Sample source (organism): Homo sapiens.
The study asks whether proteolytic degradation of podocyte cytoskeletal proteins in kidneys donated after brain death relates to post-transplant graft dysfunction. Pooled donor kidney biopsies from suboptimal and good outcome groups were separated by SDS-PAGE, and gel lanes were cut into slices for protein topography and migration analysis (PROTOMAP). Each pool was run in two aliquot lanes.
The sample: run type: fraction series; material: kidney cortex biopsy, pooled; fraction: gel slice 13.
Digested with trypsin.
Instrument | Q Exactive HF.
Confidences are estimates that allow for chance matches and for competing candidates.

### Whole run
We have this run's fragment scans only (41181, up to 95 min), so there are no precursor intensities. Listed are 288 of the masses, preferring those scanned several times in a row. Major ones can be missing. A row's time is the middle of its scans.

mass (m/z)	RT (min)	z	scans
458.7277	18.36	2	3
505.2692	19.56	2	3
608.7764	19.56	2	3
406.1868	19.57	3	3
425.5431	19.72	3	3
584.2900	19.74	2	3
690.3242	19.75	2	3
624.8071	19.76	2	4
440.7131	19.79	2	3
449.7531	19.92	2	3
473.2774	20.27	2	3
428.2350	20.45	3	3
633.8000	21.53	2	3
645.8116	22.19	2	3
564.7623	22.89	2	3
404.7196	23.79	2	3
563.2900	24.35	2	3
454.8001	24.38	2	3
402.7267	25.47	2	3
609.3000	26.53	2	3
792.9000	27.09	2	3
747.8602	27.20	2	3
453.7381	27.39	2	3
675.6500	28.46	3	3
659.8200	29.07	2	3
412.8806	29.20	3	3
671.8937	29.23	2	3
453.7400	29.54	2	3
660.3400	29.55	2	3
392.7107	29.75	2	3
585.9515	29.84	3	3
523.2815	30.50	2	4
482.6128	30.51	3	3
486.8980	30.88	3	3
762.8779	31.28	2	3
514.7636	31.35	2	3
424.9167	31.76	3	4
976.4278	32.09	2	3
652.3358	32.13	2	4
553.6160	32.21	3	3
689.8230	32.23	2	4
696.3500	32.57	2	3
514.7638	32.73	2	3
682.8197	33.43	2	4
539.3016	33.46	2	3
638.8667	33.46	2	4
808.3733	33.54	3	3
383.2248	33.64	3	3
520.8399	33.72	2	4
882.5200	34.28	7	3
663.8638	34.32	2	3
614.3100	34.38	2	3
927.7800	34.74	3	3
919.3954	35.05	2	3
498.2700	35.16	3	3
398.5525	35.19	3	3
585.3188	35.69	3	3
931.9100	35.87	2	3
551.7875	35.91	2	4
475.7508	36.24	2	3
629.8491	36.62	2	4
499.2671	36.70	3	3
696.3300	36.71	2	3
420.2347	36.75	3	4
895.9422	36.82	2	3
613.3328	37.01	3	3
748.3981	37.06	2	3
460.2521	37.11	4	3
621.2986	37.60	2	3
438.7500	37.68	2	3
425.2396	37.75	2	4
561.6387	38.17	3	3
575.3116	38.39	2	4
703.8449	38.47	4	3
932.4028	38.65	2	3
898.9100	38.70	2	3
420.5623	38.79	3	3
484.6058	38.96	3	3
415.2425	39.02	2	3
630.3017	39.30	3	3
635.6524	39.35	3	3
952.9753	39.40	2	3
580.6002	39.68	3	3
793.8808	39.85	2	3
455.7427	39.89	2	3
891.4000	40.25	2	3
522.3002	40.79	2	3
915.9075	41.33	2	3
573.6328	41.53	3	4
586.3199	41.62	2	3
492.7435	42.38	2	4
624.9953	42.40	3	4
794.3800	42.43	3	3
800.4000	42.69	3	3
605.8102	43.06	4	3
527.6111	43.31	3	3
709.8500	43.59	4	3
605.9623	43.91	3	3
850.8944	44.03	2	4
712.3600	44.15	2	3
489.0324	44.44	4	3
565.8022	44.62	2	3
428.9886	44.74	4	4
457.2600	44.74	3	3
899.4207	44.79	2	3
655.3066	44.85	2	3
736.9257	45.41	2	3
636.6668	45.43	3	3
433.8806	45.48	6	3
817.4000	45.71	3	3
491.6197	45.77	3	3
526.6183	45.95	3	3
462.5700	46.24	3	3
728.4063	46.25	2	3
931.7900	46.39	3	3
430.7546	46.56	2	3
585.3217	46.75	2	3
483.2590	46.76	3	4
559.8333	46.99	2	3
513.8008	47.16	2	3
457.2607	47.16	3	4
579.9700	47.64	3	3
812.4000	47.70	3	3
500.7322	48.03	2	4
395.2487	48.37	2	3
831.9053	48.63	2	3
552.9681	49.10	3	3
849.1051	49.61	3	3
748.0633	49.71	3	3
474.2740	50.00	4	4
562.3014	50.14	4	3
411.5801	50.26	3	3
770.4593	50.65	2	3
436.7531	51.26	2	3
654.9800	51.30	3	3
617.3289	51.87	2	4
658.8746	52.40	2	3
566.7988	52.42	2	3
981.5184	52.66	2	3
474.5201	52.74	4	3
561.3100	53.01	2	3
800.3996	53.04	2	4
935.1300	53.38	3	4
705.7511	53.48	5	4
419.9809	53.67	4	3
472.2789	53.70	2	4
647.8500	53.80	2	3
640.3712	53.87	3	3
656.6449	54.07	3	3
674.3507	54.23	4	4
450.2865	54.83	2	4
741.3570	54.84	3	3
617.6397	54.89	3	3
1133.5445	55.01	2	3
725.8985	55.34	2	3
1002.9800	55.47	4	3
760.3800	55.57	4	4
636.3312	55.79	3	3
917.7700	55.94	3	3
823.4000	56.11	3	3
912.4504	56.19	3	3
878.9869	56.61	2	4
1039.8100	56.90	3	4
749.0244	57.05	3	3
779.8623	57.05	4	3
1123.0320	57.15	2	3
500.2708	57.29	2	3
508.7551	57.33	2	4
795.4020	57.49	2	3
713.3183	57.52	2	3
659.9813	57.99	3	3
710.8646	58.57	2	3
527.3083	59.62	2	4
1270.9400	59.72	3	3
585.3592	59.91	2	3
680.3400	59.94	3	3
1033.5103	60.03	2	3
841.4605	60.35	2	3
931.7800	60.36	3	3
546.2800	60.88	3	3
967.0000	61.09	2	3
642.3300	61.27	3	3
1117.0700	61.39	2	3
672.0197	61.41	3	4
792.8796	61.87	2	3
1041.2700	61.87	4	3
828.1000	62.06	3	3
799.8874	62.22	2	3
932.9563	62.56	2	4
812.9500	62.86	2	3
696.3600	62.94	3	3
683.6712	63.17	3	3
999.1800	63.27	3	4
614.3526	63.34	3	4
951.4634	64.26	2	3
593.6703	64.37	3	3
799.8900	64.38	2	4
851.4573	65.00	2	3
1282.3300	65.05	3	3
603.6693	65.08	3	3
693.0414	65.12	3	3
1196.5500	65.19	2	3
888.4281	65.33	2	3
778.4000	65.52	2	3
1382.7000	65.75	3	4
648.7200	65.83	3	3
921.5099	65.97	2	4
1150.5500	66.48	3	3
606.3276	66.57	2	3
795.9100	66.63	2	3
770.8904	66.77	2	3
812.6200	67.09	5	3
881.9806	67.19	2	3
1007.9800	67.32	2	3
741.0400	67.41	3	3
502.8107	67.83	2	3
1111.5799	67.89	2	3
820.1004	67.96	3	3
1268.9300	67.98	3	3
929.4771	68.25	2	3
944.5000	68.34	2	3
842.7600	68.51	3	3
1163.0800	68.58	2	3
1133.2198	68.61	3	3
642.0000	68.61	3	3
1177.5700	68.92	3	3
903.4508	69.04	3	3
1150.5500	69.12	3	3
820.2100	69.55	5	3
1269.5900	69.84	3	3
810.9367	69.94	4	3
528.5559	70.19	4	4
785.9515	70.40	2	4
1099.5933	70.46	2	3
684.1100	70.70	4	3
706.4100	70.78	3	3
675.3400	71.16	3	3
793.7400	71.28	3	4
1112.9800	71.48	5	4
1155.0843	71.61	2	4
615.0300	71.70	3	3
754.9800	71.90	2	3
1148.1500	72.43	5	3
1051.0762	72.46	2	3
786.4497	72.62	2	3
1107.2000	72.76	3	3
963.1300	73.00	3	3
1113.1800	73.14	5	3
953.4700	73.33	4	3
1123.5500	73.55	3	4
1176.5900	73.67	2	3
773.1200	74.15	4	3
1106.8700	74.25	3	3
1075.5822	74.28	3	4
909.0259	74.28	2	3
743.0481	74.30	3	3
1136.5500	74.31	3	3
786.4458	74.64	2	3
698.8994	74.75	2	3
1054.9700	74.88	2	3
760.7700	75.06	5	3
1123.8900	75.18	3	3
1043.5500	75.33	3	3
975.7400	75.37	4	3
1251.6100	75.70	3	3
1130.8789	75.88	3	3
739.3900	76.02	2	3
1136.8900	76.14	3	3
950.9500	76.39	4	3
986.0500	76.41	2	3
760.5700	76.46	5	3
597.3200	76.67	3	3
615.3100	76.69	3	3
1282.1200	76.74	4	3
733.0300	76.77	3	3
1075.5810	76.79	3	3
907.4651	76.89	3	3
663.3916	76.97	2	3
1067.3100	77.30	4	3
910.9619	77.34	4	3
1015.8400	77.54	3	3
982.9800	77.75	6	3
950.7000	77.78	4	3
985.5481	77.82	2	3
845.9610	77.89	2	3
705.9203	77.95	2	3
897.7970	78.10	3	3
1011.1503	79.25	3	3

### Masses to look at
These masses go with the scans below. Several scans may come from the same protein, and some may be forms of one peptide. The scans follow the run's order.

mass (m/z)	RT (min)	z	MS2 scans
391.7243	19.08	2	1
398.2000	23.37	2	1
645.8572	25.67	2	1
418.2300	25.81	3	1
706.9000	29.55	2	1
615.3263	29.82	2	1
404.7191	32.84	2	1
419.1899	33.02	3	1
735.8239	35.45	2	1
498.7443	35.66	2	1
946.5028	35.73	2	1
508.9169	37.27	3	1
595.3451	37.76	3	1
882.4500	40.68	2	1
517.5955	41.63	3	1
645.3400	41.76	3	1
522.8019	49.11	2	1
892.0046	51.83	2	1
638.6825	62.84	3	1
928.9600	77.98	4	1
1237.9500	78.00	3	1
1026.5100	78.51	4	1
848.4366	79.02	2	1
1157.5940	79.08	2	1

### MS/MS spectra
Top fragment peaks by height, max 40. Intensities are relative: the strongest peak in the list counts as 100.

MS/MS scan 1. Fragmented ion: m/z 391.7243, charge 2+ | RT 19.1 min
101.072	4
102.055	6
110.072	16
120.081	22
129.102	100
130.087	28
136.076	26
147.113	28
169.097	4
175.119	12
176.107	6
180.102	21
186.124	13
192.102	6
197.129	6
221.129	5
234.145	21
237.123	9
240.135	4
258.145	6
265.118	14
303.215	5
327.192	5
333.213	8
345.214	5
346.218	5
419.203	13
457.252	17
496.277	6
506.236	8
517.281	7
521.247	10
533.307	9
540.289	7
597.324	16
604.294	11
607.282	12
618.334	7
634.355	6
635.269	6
Matched peaks: 147.113 = y(1)+; 234.145 = y(2)+; 333.213 = y(3)+; 496.277 = y(4)+; 597.324 = y(5)+; 186.124 = b(2)+; 129.102 = y(1)-H2O+; 130.087 = y(1)-NH3+; 169.097 = b(2)-NH3+; 136.076 = Imm-Y
Proposed sequence: GKTYVSK
Confidence: confident, 98%
Protein: 6-phosphofructo-2-kinase/fructose-2,6-bisphosphatase 2 (PFKFB2, O60825)

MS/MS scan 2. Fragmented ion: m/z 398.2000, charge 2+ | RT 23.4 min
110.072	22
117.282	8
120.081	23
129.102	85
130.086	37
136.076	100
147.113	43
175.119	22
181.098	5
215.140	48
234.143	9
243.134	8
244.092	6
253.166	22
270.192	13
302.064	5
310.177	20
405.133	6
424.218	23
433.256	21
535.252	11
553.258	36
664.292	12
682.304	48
Matched peaks: 147.113 = y(1)+; 310.177 = y(2)+; 424.218 = y(4)+; 553.258 = y(5)+; 682.304 = y(6)+; 243.134 = b(2)+; 129.102 = y(1)-H2O+; 130.086 = y(1)-NH3+; 535.252 = y(5)-H2O+; 664.292 = y(6)-H2O+; 215.140 = a(2)+; 244.092 = int. EGG; 136.076 = Imm-Y
Proposed sequence: IEEGGYK
Confidence: probable, 90%
Protein: NAD-capped RNA hydrolase NUDT12 (NUDT12, Q9BQG2)

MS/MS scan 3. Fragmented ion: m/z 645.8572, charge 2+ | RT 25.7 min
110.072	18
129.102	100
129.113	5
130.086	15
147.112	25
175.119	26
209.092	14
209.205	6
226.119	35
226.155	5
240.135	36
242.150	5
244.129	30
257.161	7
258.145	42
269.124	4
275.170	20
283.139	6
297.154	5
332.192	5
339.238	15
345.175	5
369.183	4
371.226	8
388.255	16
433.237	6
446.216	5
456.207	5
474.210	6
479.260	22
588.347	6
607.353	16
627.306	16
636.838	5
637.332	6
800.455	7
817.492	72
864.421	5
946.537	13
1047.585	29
Matched peaks: 147.112 = y(1)+; 275.170 = y(2)+; 479.260 = y(4)+; 607.353 = y(5)+; 817.492 = y(7)+; 946.537 = y(8)+; 1047.585 = y(9)+; 588.347 = y(10)++; 244.129 = b(2)+; 345.175 = b(3)+; 129.102 = y(1)-H2O+; 130.086 = y(1)-NH3+; 257.161 = y(2)-H2O+; 258.145 = y(2)-NH3+; 800.455 = y(7)-NH3+; 226.119 = b(2)-H2O+; 456.207 = b(4)-H2O+; 637.332 = precursor-NH3++; 339.238 = int. PIK
Proposed sequence: DKTEPIKGFQK
Confidence: confident, 99%
Protein: Lipoamide acyltransferase component of branched-chain alpha-keto acid dehydrogenase complex, mitochondrial (DBT, P11182)

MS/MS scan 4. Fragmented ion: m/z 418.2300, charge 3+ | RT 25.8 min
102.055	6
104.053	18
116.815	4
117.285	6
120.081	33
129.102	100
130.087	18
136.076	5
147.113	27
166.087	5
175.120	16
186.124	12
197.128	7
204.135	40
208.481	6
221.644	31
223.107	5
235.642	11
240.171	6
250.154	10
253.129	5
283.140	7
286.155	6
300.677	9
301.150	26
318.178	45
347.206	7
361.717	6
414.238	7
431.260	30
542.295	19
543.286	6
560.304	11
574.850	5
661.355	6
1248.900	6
Matched peaks: 147.113 = y(1)+; 204.135 = y(2)+; 318.178 = y(3)+; 431.260 = y(4)+; 560.304 = y(5)+; 661.355 = y(6)+; 129.102 = b(2)++; 130.087 = y(1)-NH3+; 186.124 = y(2)-H2O+; 301.150 = y(3)-NH3+; 414.238 = y(4)-NH3+; 542.295 = y(5)-H2O+; 240.171 = b(2)-NH3+; 102.055 = Imm-E; 104.053 = Imm-M; 120.081 = Imm-F
Proposed sequence: KKFMGTELNGK
Confidence: confident, 99%
Protein: D-3-phosphoglycerate dehydrogenase (PHGDH, O43175)

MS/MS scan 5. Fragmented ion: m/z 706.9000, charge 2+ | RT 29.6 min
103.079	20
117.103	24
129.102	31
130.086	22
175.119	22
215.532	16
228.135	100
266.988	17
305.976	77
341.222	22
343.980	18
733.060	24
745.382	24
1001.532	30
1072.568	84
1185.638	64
Matched peaks: 175.119 = y(1)+; 745.382 = y(6)+; 1001.532 = y(8)+; 1072.568 = y(9)+; 1185.638 = y(10)+; 228.135 = b(2)+; 341.222 = b(3)+
Proposed sequence: VQLAQKEQELAR
Confidence: probable, 90%
Protein: Kazrin (KAZN, Q674X7)

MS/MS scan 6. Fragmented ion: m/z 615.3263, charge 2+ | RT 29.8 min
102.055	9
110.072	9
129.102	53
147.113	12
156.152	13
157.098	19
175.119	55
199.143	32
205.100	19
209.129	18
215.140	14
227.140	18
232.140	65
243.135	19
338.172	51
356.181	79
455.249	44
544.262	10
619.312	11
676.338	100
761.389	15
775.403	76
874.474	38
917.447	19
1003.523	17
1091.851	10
Matched peaks: 175.119 = y(1)+; 232.140 = y(2)+; 619.312 = y(6)+; 676.338 = y(7)+; 775.403 = y(8)+; 874.474 = y(9)+; 1003.523 = y(10)+; 227.140 = b(2)+; 356.181 = b(3)+; 455.249 = b(4)+; 209.129 = b(2)-H2O+; 338.172 = b(3)-H2O+; 199.143 = a(2)+; 129.102 = int. VG-CO; 157.098 = int. VG; 102.055 = Imm-E
Proposed sequence: [+26.0157]-LSEVVGSGKDGR
Confidence: probable, 90%
Protein: Lipoamide acyltransferase component of branched-chain alpha-keto acid dehydrogenase complex, mitochondrial (DBT, P11182)

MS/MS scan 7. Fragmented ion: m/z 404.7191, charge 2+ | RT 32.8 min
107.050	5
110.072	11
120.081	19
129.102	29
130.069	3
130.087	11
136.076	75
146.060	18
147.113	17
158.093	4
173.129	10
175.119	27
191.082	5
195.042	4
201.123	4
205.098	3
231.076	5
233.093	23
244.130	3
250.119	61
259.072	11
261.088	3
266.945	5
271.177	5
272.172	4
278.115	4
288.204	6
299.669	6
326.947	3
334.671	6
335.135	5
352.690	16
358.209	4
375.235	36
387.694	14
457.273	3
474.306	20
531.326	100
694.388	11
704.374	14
Matched peaks: 175.119 = y(1)+; 288.204 = y(2)+; 375.235 = y(3)+; 474.306 = y(4)+; 531.326 = y(5)+; 694.388 = y(6)+; 278.115 = b(2)+; 335.135 = b(3)+; 158.093 = y(1)-NH3+; 271.177 = y(2)-NH3+; 358.209 = y(3)-NH3+; 457.273 = y(4)-NH3+; 261.088 = b(2)-NH3+; 250.119 = a(2)+; 173.129 = int. SI-CO; 201.123 = int. SI; 244.130 = int. GVS; 136.076 = Imm-Y
Proposed sequence: NYGVSIR
Confidence: confident, 99%
Protein: UDP-glucuronosyltransferase 3A1 (UGT3A1, Q6NUS8)

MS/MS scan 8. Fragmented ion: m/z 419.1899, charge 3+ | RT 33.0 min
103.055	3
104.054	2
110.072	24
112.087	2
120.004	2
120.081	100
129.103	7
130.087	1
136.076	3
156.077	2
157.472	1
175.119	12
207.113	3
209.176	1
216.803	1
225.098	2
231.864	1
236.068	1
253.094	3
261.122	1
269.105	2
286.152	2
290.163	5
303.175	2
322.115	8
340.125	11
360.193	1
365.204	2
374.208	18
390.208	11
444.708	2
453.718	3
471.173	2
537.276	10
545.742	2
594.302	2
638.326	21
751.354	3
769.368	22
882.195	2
Matched peaks: 175.119 = y(1)+; 303.175 = y(2)+; 390.208 = y(3)+; 537.276 = y(4)+; 638.326 = y(5)+; 769.368 = y(6)+; 453.718 = y(7)++; 286.152 = y(2)-NH3+; 751.354 = y(6)-H2O+; 444.708 = y(7)-H2O++; 545.742 = y(9)-H2O++; 207.113 = a(2)+; 225.098 = int. DH-CO; 253.094 = int. DH; 269.105 = int. HM; 322.115 = int. SDH-H2O; 340.125 = int. SDH; 104.054 = Imm-M; 110.072 = Imm-H; 112.087 = Imm-R-NH3; 120.081 = Imm-F
Proposed sequence: FSDHMTFSQR
Confidence: confident, 99%
Protein: UDP-glucuronosyltransferase 1A6 (UGT1A6, P19224)

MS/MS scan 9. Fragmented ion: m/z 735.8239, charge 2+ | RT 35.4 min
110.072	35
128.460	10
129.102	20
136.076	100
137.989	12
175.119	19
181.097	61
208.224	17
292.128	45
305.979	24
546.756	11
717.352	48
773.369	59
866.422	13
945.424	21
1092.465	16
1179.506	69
Matched peaks: 175.119 = y(1)+; 773.369 = y(6)+; 945.424 = y(8)+; 1092.465 = y(9)+; 546.756 = y(9)++; 1179.506 = y(10)+; 292.128 = b(2)+; 110.072 = Imm-H; 136.076 = Imm-Y
Proposed sequence: YQSFGN[+0.9840]NHFAER
Confidence: probable, 85%
Protein: UDP-glucuronosyltransferase 1A6 (UGT1A6, P19224)

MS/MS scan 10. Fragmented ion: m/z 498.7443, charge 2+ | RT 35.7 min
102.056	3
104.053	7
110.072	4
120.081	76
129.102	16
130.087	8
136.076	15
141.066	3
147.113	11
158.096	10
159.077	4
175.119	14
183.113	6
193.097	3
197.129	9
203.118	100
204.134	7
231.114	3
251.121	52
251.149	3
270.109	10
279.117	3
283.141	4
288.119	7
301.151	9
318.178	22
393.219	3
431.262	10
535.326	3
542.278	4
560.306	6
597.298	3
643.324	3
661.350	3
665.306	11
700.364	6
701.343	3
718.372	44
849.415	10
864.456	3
Against scan 4, this peptide measures about 256.19 Da lighter. The peaks in common include scan 4's y(1)+, y(2)+, y(3)+, y(4)+, y(5)+ and y(6)+.
Matched peaks: 147.113 = y(1)+; 204.134 = y(2)+; 318.178 = y(3)+; 431.262 = y(4)+; 560.306 = y(5)+; 661.350 = y(6)+; 718.372 = y(7)+; 849.415 = y(8)+; 279.117 = b(2)+; 129.102 = y(1)-H2O+; 130.087 = y(1)-NH3+; 301.151 = y(3)-NH3+; 700.364 = y(7)-H2O+; 701.343 = y(7)-NH3+; 251.121 = a(2)+; 141.066 = int. GT-H2O; 159.077 = int. GT; 270.109 = int. GTE-H2O; 288.119 = int. GTE; 102.056 = Imm-E; 104.053 = Imm-M; 120.081 = Imm-F
Proposed sequence: FMGTELNGK
Confidence: confident, 99%
Protein: D-3-phosphoglycerate dehydrogenase (PHGDH, O43175)

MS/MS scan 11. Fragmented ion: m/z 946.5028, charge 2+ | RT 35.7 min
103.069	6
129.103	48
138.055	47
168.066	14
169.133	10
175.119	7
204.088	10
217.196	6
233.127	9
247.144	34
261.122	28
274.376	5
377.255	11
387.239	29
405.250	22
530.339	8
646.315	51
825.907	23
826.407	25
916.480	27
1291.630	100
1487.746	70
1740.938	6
Matched peaks: 175.119 = y(1)+; 530.339 = y(4)+; 916.480 = y(7)+; 1291.630 = y(10)+; 646.315 = y(10)++; 1487.746 = y(12)+; 825.907 = y(13)++; 405.250 = b(3)+; 387.239 = b(3)-H2O+; 377.255 = a(3)+; 233.127 = int. YP-CO; 261.122 = int. YP; 826.407 = y(13)++ isotope
Proposed sequence: KIYPVPYDQEELKNR
Confidence: probable, 90%
Protein: UDP-glucuronosyltransferase 1A6 (UGT1A6, P19224)

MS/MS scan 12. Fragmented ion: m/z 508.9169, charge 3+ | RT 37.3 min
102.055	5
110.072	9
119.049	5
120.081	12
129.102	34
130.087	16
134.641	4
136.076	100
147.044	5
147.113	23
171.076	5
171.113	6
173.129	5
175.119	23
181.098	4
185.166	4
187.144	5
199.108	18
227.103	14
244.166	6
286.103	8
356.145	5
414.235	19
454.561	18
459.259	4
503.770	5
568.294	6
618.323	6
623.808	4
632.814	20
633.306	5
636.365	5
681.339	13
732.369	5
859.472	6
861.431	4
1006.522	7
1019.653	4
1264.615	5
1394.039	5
Matched peaks: 147.113 = y(1)+; 859.472 = y(7)+; 1006.522 = y(8)+; 503.770 = y(8)++; 568.294 = y(9)++; 1264.615 = y(10)+; 632.814 = y(10)++; 681.339 = y(11)++; 454.561 = y(11)+++; 129.102 = y(1)-H2O+; 130.087 = y(1)-NH3+; 623.808 = y(10)-H2O++; 199.108 = int. PE-CO; 227.103 = int. PE; 356.145 = int. PEE; 102.055 = Imm-E; 120.081 = Imm-F; 136.076 = Imm-Y
Proposed sequence: YPEEFALRDQEK
Confidence: confident, 99%
Protein: 6-phosphofructo-2-kinase/fructose-2,6-bisphosphatase 2 (PFKFB2, O60825)

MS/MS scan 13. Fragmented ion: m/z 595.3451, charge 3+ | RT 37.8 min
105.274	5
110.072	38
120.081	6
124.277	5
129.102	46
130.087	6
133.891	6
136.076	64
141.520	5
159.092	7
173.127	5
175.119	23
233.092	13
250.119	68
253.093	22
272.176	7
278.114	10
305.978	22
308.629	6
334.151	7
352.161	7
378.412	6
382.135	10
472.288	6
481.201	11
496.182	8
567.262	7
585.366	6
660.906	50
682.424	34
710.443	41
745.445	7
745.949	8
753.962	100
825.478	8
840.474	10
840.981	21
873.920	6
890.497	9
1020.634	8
Matched peaks: 175.119 = y(1)+; 472.288 = y(4)+; 585.366 = y(5)+; 682.424 = y(6)+; 660.906 = y(12)++; 710.443 = y(13)++; 753.962 = y(14)++; 278.114 = b(2)+; 745.445 = y(14)-NH3++; 250.119 = a(2)+; 136.076 = Imm-Y; 745.949 = y(14)-NH3++ isotope
Proposed sequence: NYSVGSRPLKPLSPLR
Confidence: probable, 90%
Protein: 6-phosphofructo-2-kinase/fructose-2,6-bisphosphatase 2 (PFKFB2, O60825)

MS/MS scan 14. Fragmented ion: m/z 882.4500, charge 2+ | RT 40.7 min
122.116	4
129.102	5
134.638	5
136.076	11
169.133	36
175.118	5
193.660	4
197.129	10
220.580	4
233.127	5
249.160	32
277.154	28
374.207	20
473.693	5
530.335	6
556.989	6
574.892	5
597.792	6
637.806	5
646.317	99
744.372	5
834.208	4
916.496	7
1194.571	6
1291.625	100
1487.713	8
Against scan 11, the neutral mass is about 128.11 Da lighter. Shared peaks include that scan's y(1)+, y(4)+, y(10)+ and y(10)++.
Matched peaks: 175.118 = y(1)+; 530.335 = y(4)+; 1194.571 = y(9)+; 597.792 = y(9)++; 1291.625 = y(10)+; 646.317 = y(10)++; 744.372 = y(12)++; 277.154 = b(2)+; 374.207 = b(3)+; 637.806 = y(10)-NH3++; 249.160 = a(2)+; 169.133 = int. PV-CO; 197.129 = int. PV; 136.076 = Imm-Y
Proposed sequence: IYPVPYDQEELKNR
Confidence: confident, 99%
Protein: UDP-glucuronosyltransferase 1A6 (UGT1A6, P19224)

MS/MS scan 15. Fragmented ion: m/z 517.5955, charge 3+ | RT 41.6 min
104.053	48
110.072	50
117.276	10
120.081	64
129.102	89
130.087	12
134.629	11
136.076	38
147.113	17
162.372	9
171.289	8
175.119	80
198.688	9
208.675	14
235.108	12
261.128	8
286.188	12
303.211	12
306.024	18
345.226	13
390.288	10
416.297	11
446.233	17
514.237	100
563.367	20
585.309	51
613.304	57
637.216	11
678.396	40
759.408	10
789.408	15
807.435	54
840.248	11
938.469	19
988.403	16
Matched peaks: 175.119 = y(1)+; 303.211 = y(2)+; 416.297 = y(3)+; 563.367 = y(4)+; 678.396 = y(5)+; 807.435 = y(6)+; 938.469 = y(7)+; 514.237 = b(4)+; 613.304 = b(5)+; 988.403 = b(8)+; 286.188 = y(2)-NH3+; 585.309 = a(5)+; 104.053 = Imm-M; 120.081 = Imm-F
Proposed sequence: NRENVMEDFLKR
Confidence: confident, 99%
Protein: 6-phosphofructo-2-kinase/fructose-2,6-bisphosphatase 2 (PFKFB2, O60825)

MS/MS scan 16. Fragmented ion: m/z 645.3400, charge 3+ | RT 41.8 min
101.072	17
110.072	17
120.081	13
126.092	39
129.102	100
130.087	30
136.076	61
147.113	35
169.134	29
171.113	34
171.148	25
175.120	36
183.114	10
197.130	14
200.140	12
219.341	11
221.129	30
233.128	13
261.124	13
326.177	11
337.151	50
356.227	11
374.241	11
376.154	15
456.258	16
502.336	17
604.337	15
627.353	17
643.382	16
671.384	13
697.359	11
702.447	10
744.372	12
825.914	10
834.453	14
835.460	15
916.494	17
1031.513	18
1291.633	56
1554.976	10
Matched peaks: 175.120 = y(1)+; 916.494 = y(7)+; 1031.513 = y(8)+; 1291.633 = y(10)+; 825.914 = y(13)++; 171.113 = b(1)+; 643.382 = b(5)+; 376.154 = int. PYD; 101.072 = Imm-Q; 136.076 = Imm-Y
Proposed sequence: [+42.0106]-KIYPVPYDQEELKNR
Confidence: possible, 45%
Protein: UDP-glucuronosyltransferase 1A6 (UGT1A6, P19224), if the peptide is right

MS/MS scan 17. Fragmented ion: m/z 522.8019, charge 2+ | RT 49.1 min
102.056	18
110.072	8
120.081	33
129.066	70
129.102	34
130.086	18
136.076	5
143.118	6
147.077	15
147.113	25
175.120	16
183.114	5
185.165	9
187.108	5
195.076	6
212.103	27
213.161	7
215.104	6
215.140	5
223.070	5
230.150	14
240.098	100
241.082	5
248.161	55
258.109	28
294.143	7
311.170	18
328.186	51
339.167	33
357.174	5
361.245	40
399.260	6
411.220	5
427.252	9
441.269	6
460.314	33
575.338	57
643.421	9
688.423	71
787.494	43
Matched peaks: 147.113 = y(1)+; 248.161 = y(2)+; 361.245 = y(3)+; 460.314 = y(4)+; 575.338 = y(5)+; 688.423 = y(6)+; 787.494 = y(7)+; 258.109 = b(2)+; 357.174 = b(3)+; 129.102 = y(1)-H2O+; 130.086 = y(1)-NH3+; 230.150 = y(2)-H2O+; 240.098 = b(2)-H2O+; 241.082 = b(2)-NH3+; 339.167 = b(3)-H2O+; 102.056 = a(1)+; 185.165 = int. VL-CO; 187.108 = int. DV-CO; 213.161 = int. VL; 215.104 = int. DV; 215.140 = int. LT; 328.186 = int. VLD; 427.252 = int. VLDV; 441.269 = int. LDVL
Proposed sequence: EQVLDVLTK
Confidence: confident, 99%
Protein: NAD-capped RNA hydrolase NUDT12 (NUDT12, Q9BQG2)

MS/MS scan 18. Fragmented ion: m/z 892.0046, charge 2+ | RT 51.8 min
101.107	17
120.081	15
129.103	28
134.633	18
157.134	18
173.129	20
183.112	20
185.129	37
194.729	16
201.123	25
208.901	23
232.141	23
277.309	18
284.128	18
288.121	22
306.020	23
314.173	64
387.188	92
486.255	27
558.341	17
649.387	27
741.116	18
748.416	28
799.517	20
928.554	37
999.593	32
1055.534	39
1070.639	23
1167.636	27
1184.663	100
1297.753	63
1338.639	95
Matched peaks: 232.141 = y(2)+; 558.341 = y(5)+; 799.517 = y(7)+; 928.554 = y(8)+; 999.593 = y(9)+; 1070.639 = y(10)+; 1184.663 = y(11)+; 1297.753 = y(12)+; 649.387 = y(12)++; 201.123 = b(2)+; 387.188 = b(4)+; 486.255 = b(5)+; 1167.636 = y(11)-NH3+; 183.112 = b(2)-H2O+; 173.129 = a(2)+; 288.121 = int. TAD; 101.107 = Imm-K
Proposed sequence: VTADVINAAEKLQVVGR
Confidence: confident, 99%
Protein: D-3-phosphoglycerate dehydrogenase (PHGDH, O43175)

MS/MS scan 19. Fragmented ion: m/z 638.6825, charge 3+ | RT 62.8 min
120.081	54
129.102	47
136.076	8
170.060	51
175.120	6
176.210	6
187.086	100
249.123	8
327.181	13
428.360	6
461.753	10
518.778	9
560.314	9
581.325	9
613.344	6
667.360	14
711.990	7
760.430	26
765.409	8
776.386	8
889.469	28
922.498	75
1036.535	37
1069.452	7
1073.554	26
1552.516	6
Matched peaks: 175.120 = y(1)+; 560.314 = y(4)+; 760.430 = y(6)+; 889.469 = y(7)+; 1036.535 = y(8)+; 518.778 = y(8)++; 667.360 = y(11)++; 581.325 = b(5)+; 765.409 = b(7)+; 120.081 = Imm-F
Proposed sequence: [-17.0265]-QLKLDPSIFESLQKER
Confidence: probable, 90%
Protein: RuvB-like 1 (RUVBL1, Q9Y265)

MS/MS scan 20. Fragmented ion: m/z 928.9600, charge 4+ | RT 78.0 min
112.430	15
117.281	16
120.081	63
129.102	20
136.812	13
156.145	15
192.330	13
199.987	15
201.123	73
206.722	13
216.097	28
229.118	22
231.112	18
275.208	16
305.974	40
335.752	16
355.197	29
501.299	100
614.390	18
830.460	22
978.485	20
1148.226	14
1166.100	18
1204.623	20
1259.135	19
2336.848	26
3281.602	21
Matched peaks: 275.208 = y(2)+; 501.299 = y(4)+; 614.390 = y(5)+; 830.460 = y(7)+; 1204.623 = y(11)+; 229.118 = b(2)+; 129.102 = y(1)-H2O+; 201.123 = a(2)+; 216.097 = int. SQ; 355.197 = int. PEK; 120.081 = Imm-F
Proposed sequence: DLSQEFEAYINASGEHGIVVFSLGSMVSEIPEKK via the M+2 peak
Confidence: unlikely, 30%
Next best: DLSQEFEAYIN[+0.9840]ASGEHGIVVFSLGSMVSEIPEKK via the M+1 peak [unlikely, 20%]; DLSQ[+0.9840]EFEAYINASGEHGIVVFSLGSMVSEIPEKK via the M+1 peak [unlikely, 5%]
Protein: UDP-glucuronosyltransferase 1A6 (UGT1A6, P19224), if the peptide is right

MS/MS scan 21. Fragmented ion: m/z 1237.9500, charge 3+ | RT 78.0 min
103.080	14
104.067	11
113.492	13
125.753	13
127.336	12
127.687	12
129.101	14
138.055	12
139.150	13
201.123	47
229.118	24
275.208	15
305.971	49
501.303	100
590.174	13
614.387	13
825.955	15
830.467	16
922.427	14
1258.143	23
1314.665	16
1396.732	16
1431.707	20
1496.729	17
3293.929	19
Matched peaks: 275.208 = y(2)+; 501.303 = y(4)+; 614.387 = y(5)+; 830.467 = y(7)+; 1258.143 = y(24)++; 229.118 = b(2)+; 129.101 = y(1)-H2O+; 201.123 = a(2)+
Proposed sequence: DLSQEFEAYINASGEHGIVVFSLGSMVSEIPEKK via the M+1 peak
Confidence: possible, 55%
Protein: UDP-glucuronosyltransferase 1A6 (UGT1A6, P19224), if the peptide is right

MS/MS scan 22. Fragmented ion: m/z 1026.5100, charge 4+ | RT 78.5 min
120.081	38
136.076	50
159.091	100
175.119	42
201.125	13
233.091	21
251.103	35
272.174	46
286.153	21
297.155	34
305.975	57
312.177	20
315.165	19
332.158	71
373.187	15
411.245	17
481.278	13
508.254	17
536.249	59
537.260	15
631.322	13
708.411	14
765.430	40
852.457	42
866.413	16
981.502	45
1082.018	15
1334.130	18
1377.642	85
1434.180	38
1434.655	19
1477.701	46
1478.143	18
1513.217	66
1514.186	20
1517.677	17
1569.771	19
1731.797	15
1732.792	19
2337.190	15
Matched peaks: 175.119 = y(1)+; 312.177 = y(2)+; 411.245 = y(3)+; 708.411 = y(6)+; 765.430 = y(7)+; 852.457 = y(8)+; 981.502 = y(9)+; 1731.797 = y(15)+; 866.413 = y(15)++; 251.103 = b(2)+; 536.249 = b(4)+; 233.091 = b(2)-H2O+; 332.158 = b(3)-H2O+; 508.254 = a(4)+; 286.153 = int. VW; 315.165 = int. GGSI; 373.187 = int. SVW; 120.081 = Imm-F; 136.076 = Imm-Y; 159.091 = Imm-W; 1732.792 = y(15)+ isotope
Proposed sequence: YSVWVGGSILASLSTFQQM[+15.9949]WISKQEYDESGPSIVHR via the M+1 peak
Confidence: likely, 70%
Next best: YSVWVGGSILASLSTFQQMW[+15.9949]ISKQEYDESGPSIVHR via the M+1 peak [unlikely, 10%]
Protein: POTE ankyrin domain family member E (POTEE, Q6S8J3) (or a close relative), if the peptide is right

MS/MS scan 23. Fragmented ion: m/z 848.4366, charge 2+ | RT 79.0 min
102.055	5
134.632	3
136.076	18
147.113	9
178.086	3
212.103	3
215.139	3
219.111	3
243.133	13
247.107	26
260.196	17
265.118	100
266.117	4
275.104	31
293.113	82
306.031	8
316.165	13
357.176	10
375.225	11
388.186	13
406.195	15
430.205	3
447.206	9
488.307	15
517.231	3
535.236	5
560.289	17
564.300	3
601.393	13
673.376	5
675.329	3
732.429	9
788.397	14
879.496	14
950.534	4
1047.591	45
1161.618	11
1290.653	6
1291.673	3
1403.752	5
Matched peaks: 147.113 = y(1)+; 260.196 = y(2)+; 375.225 = y(3)+; 488.307 = y(4)+; 601.393 = y(5)+; 732.429 = y(6)+; 879.496 = y(7)+; 950.534 = y(8)+; 1047.591 = y(9)+; 1161.618 = y(10)+; 1290.653 = y(11)+; 1403.752 = y(12)+; 293.113 = b(2)+; 406.195 = b(3)+; 535.236 = b(4)+; 275.104 = b(2)-H2O+; 388.186 = b(3)-H2O+; 517.231 = b(4)-H2O+; 102.055 = a(1)+; 265.118 = a(2)+; 212.103 = int. NP; 215.139 = int. LE-CO; 219.111 = int. AF; 243.133 = int. LE; 316.165 = int. PAF; 357.176 = int. LEN; 430.205 = int. NPAF; 447.206 = int. PAFM; 560.289 = int. PAFML; 673.376 = int. PAFMLL; 136.076 = Imm-Y
Proposed sequence: [+42.0106]-SYLENPAFMLLDLK
Confidence: likely, 80%
Protein: Lipoamide acyltransferase component of branched-chain alpha-keto acid dehydrogenase complex, mitochondrial (DBT, P11182), if the peptide is right

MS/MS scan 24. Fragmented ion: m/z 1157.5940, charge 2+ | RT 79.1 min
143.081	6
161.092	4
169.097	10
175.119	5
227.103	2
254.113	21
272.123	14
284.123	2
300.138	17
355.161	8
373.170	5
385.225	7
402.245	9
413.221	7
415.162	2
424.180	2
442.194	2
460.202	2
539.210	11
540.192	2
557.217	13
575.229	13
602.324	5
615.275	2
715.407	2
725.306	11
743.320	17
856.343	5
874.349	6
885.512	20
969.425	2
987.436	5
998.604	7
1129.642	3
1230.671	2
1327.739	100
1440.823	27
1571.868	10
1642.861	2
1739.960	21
Matched peaks: 175.119 = y(1)+; 402.245 = y(4)+; 602.324 = y(6)+; 715.407 = y(7)+; 885.512 = y(9)+; 998.604 = y(10)+; 1129.642 = y(11)+; 1230.671 = y(12)+; 1327.739 = y(13)+; 1440.823 = y(14)+; 1571.868 = y(15)+; 1739.960 = y(17)+; 272.123 = b(2)+; 373.170 = b(3)+; 460.202 = b(4)+; 575.229 = b(5)+; 743.320 = b(7)+; 874.349 = b(8)+; 987.436 = b(9)+; 385.225 = y(4)-NH3+; 254.113 = b(2)-H2O+; 355.161 = b(3)-H2O+; 442.194 = b(4)-H2O+; 557.217 = b(5)-H2O+; 725.306 = b(7)-H2O+; 856.343 = b(8)-H2O+; 969.425 = b(9)-H2O+; 169.097 = int. PA; 284.123 = int. DPA; 300.138 = int. PAM; 413.221 = int. PAML; 415.162 = int. DPAM
Proposed sequence: [+42.0106]-TQTSDPAMLPTMIGLLAEAGVR
Confidence: probable, 85%
Protein: D-3-phosphoglycerate dehydrogenase (PHGDH, O43175)

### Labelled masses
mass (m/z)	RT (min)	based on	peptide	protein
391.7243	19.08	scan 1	GKTYVSK	PFKFB2
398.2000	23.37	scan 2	IEEGGYK	NUDT12
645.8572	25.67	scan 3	DKTEPIKGFQK	DBT
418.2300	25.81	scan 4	KKFMGTELNGK	PHGDH
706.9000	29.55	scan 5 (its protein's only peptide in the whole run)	VQLAQKEQELAR	KAZN (rests on one peptide)
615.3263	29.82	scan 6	[+26.0157]-LSEVVGSGKDGR	DBT
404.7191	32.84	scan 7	NYGVSIR	UGT3A1
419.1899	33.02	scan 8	FSDHMTFSQR	UGT1A6
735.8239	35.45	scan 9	YQSFGN[+0.9840]NHFAER	UGT1A6
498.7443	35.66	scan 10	FMGTELNGK	PHGDH
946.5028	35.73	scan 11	KIYPVPYDQEELKNR	UGT1A6
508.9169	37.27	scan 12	YPEEFALRDQEK	PFKFB2
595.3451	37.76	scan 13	NYSVGSRPLKPLSPLR	PFKFB2
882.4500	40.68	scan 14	IYPVPYDQEELKNR	UGT1A6
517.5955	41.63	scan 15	NRENVMEDFLKR	PFKFB2
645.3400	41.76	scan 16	[+42.0106]-KIYPVPYDQEELKNR (only a guess)	UGT1A6, if the peptide is right
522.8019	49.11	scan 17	EQVLDVLTK	NUDT12
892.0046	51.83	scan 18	VTADVINAAEKLQVVGR	PHGDH
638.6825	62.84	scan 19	[-17.0265]-QLKLDPSIFESLQKER	RUVBL1
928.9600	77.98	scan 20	DLSQEFEAYINASGEHGIVVFSLGSMVSEIPEKK via the M+2 peak (only a guess)	UGT1A6, if the peptide is right
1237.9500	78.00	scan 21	DLSQEFEAYINASGEHGIVVFSLGSMVSEIPEKK via the M+1 peak (uncertain)	UGT1A6, if the peptide is right
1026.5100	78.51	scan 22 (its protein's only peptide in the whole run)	YSVWVGGSILASLSTFQQM[+15.9949]WISKQEYDESGPSIVHR via the M+1 peak (uncertain)	POTEE (or a close relative), if the peptide is right (rests on one peptide)
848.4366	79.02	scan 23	[+42.0106]-SYLENPAFMLLDLK (uncertain)	DBT, if the peptide is right
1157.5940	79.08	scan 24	[+42.0106]-TQTSDPAMLPTMIGLLAEAGVR	PHGDH

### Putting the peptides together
- Scans 1, 12, 13 and 15: 4 peptides of 6-phosphofructo-2-kinase/fructose-2,6-bisphosphatase 2 (PFKFB2, O60825). These scans cover residues 50-56, 182-193, 344-355 and 481-496 of its 505 residues.
- Scans 2 and 17: 2 peptides of NAD-capped RNA hydrolase NUDT12 (NUDT12, Q9BQG2). These scans cover residues 293-299 and 425-433 of its 462 residues.
- Scans 3 and 6: 2 peptides of Lipoamide acyltransferase component of branched-chain alpha-keto acid dehydrogenase complex, mitochondrial (DBT, P11182). These scans cover residues 188-199 and 251-261 of its 482 residues. Scan 23 may belong here too.
- Scans 4, 10, 18 and 24: 4 peptides of D-3-phosphoglycerate dehydrogenase (PHGDH, O43175). These scans cover residues 59-75, 136-146 and 470-491 of its 533 residues.
- Scans 8, 9, 11 and 14: 4 peptides of UDP-glucuronosyltransferase 1A6 (UGT1A6, P19224). These scans cover residues 76-102 and 199-208 of its 532 residues. Scans 16, 20 and 21 may belong here too.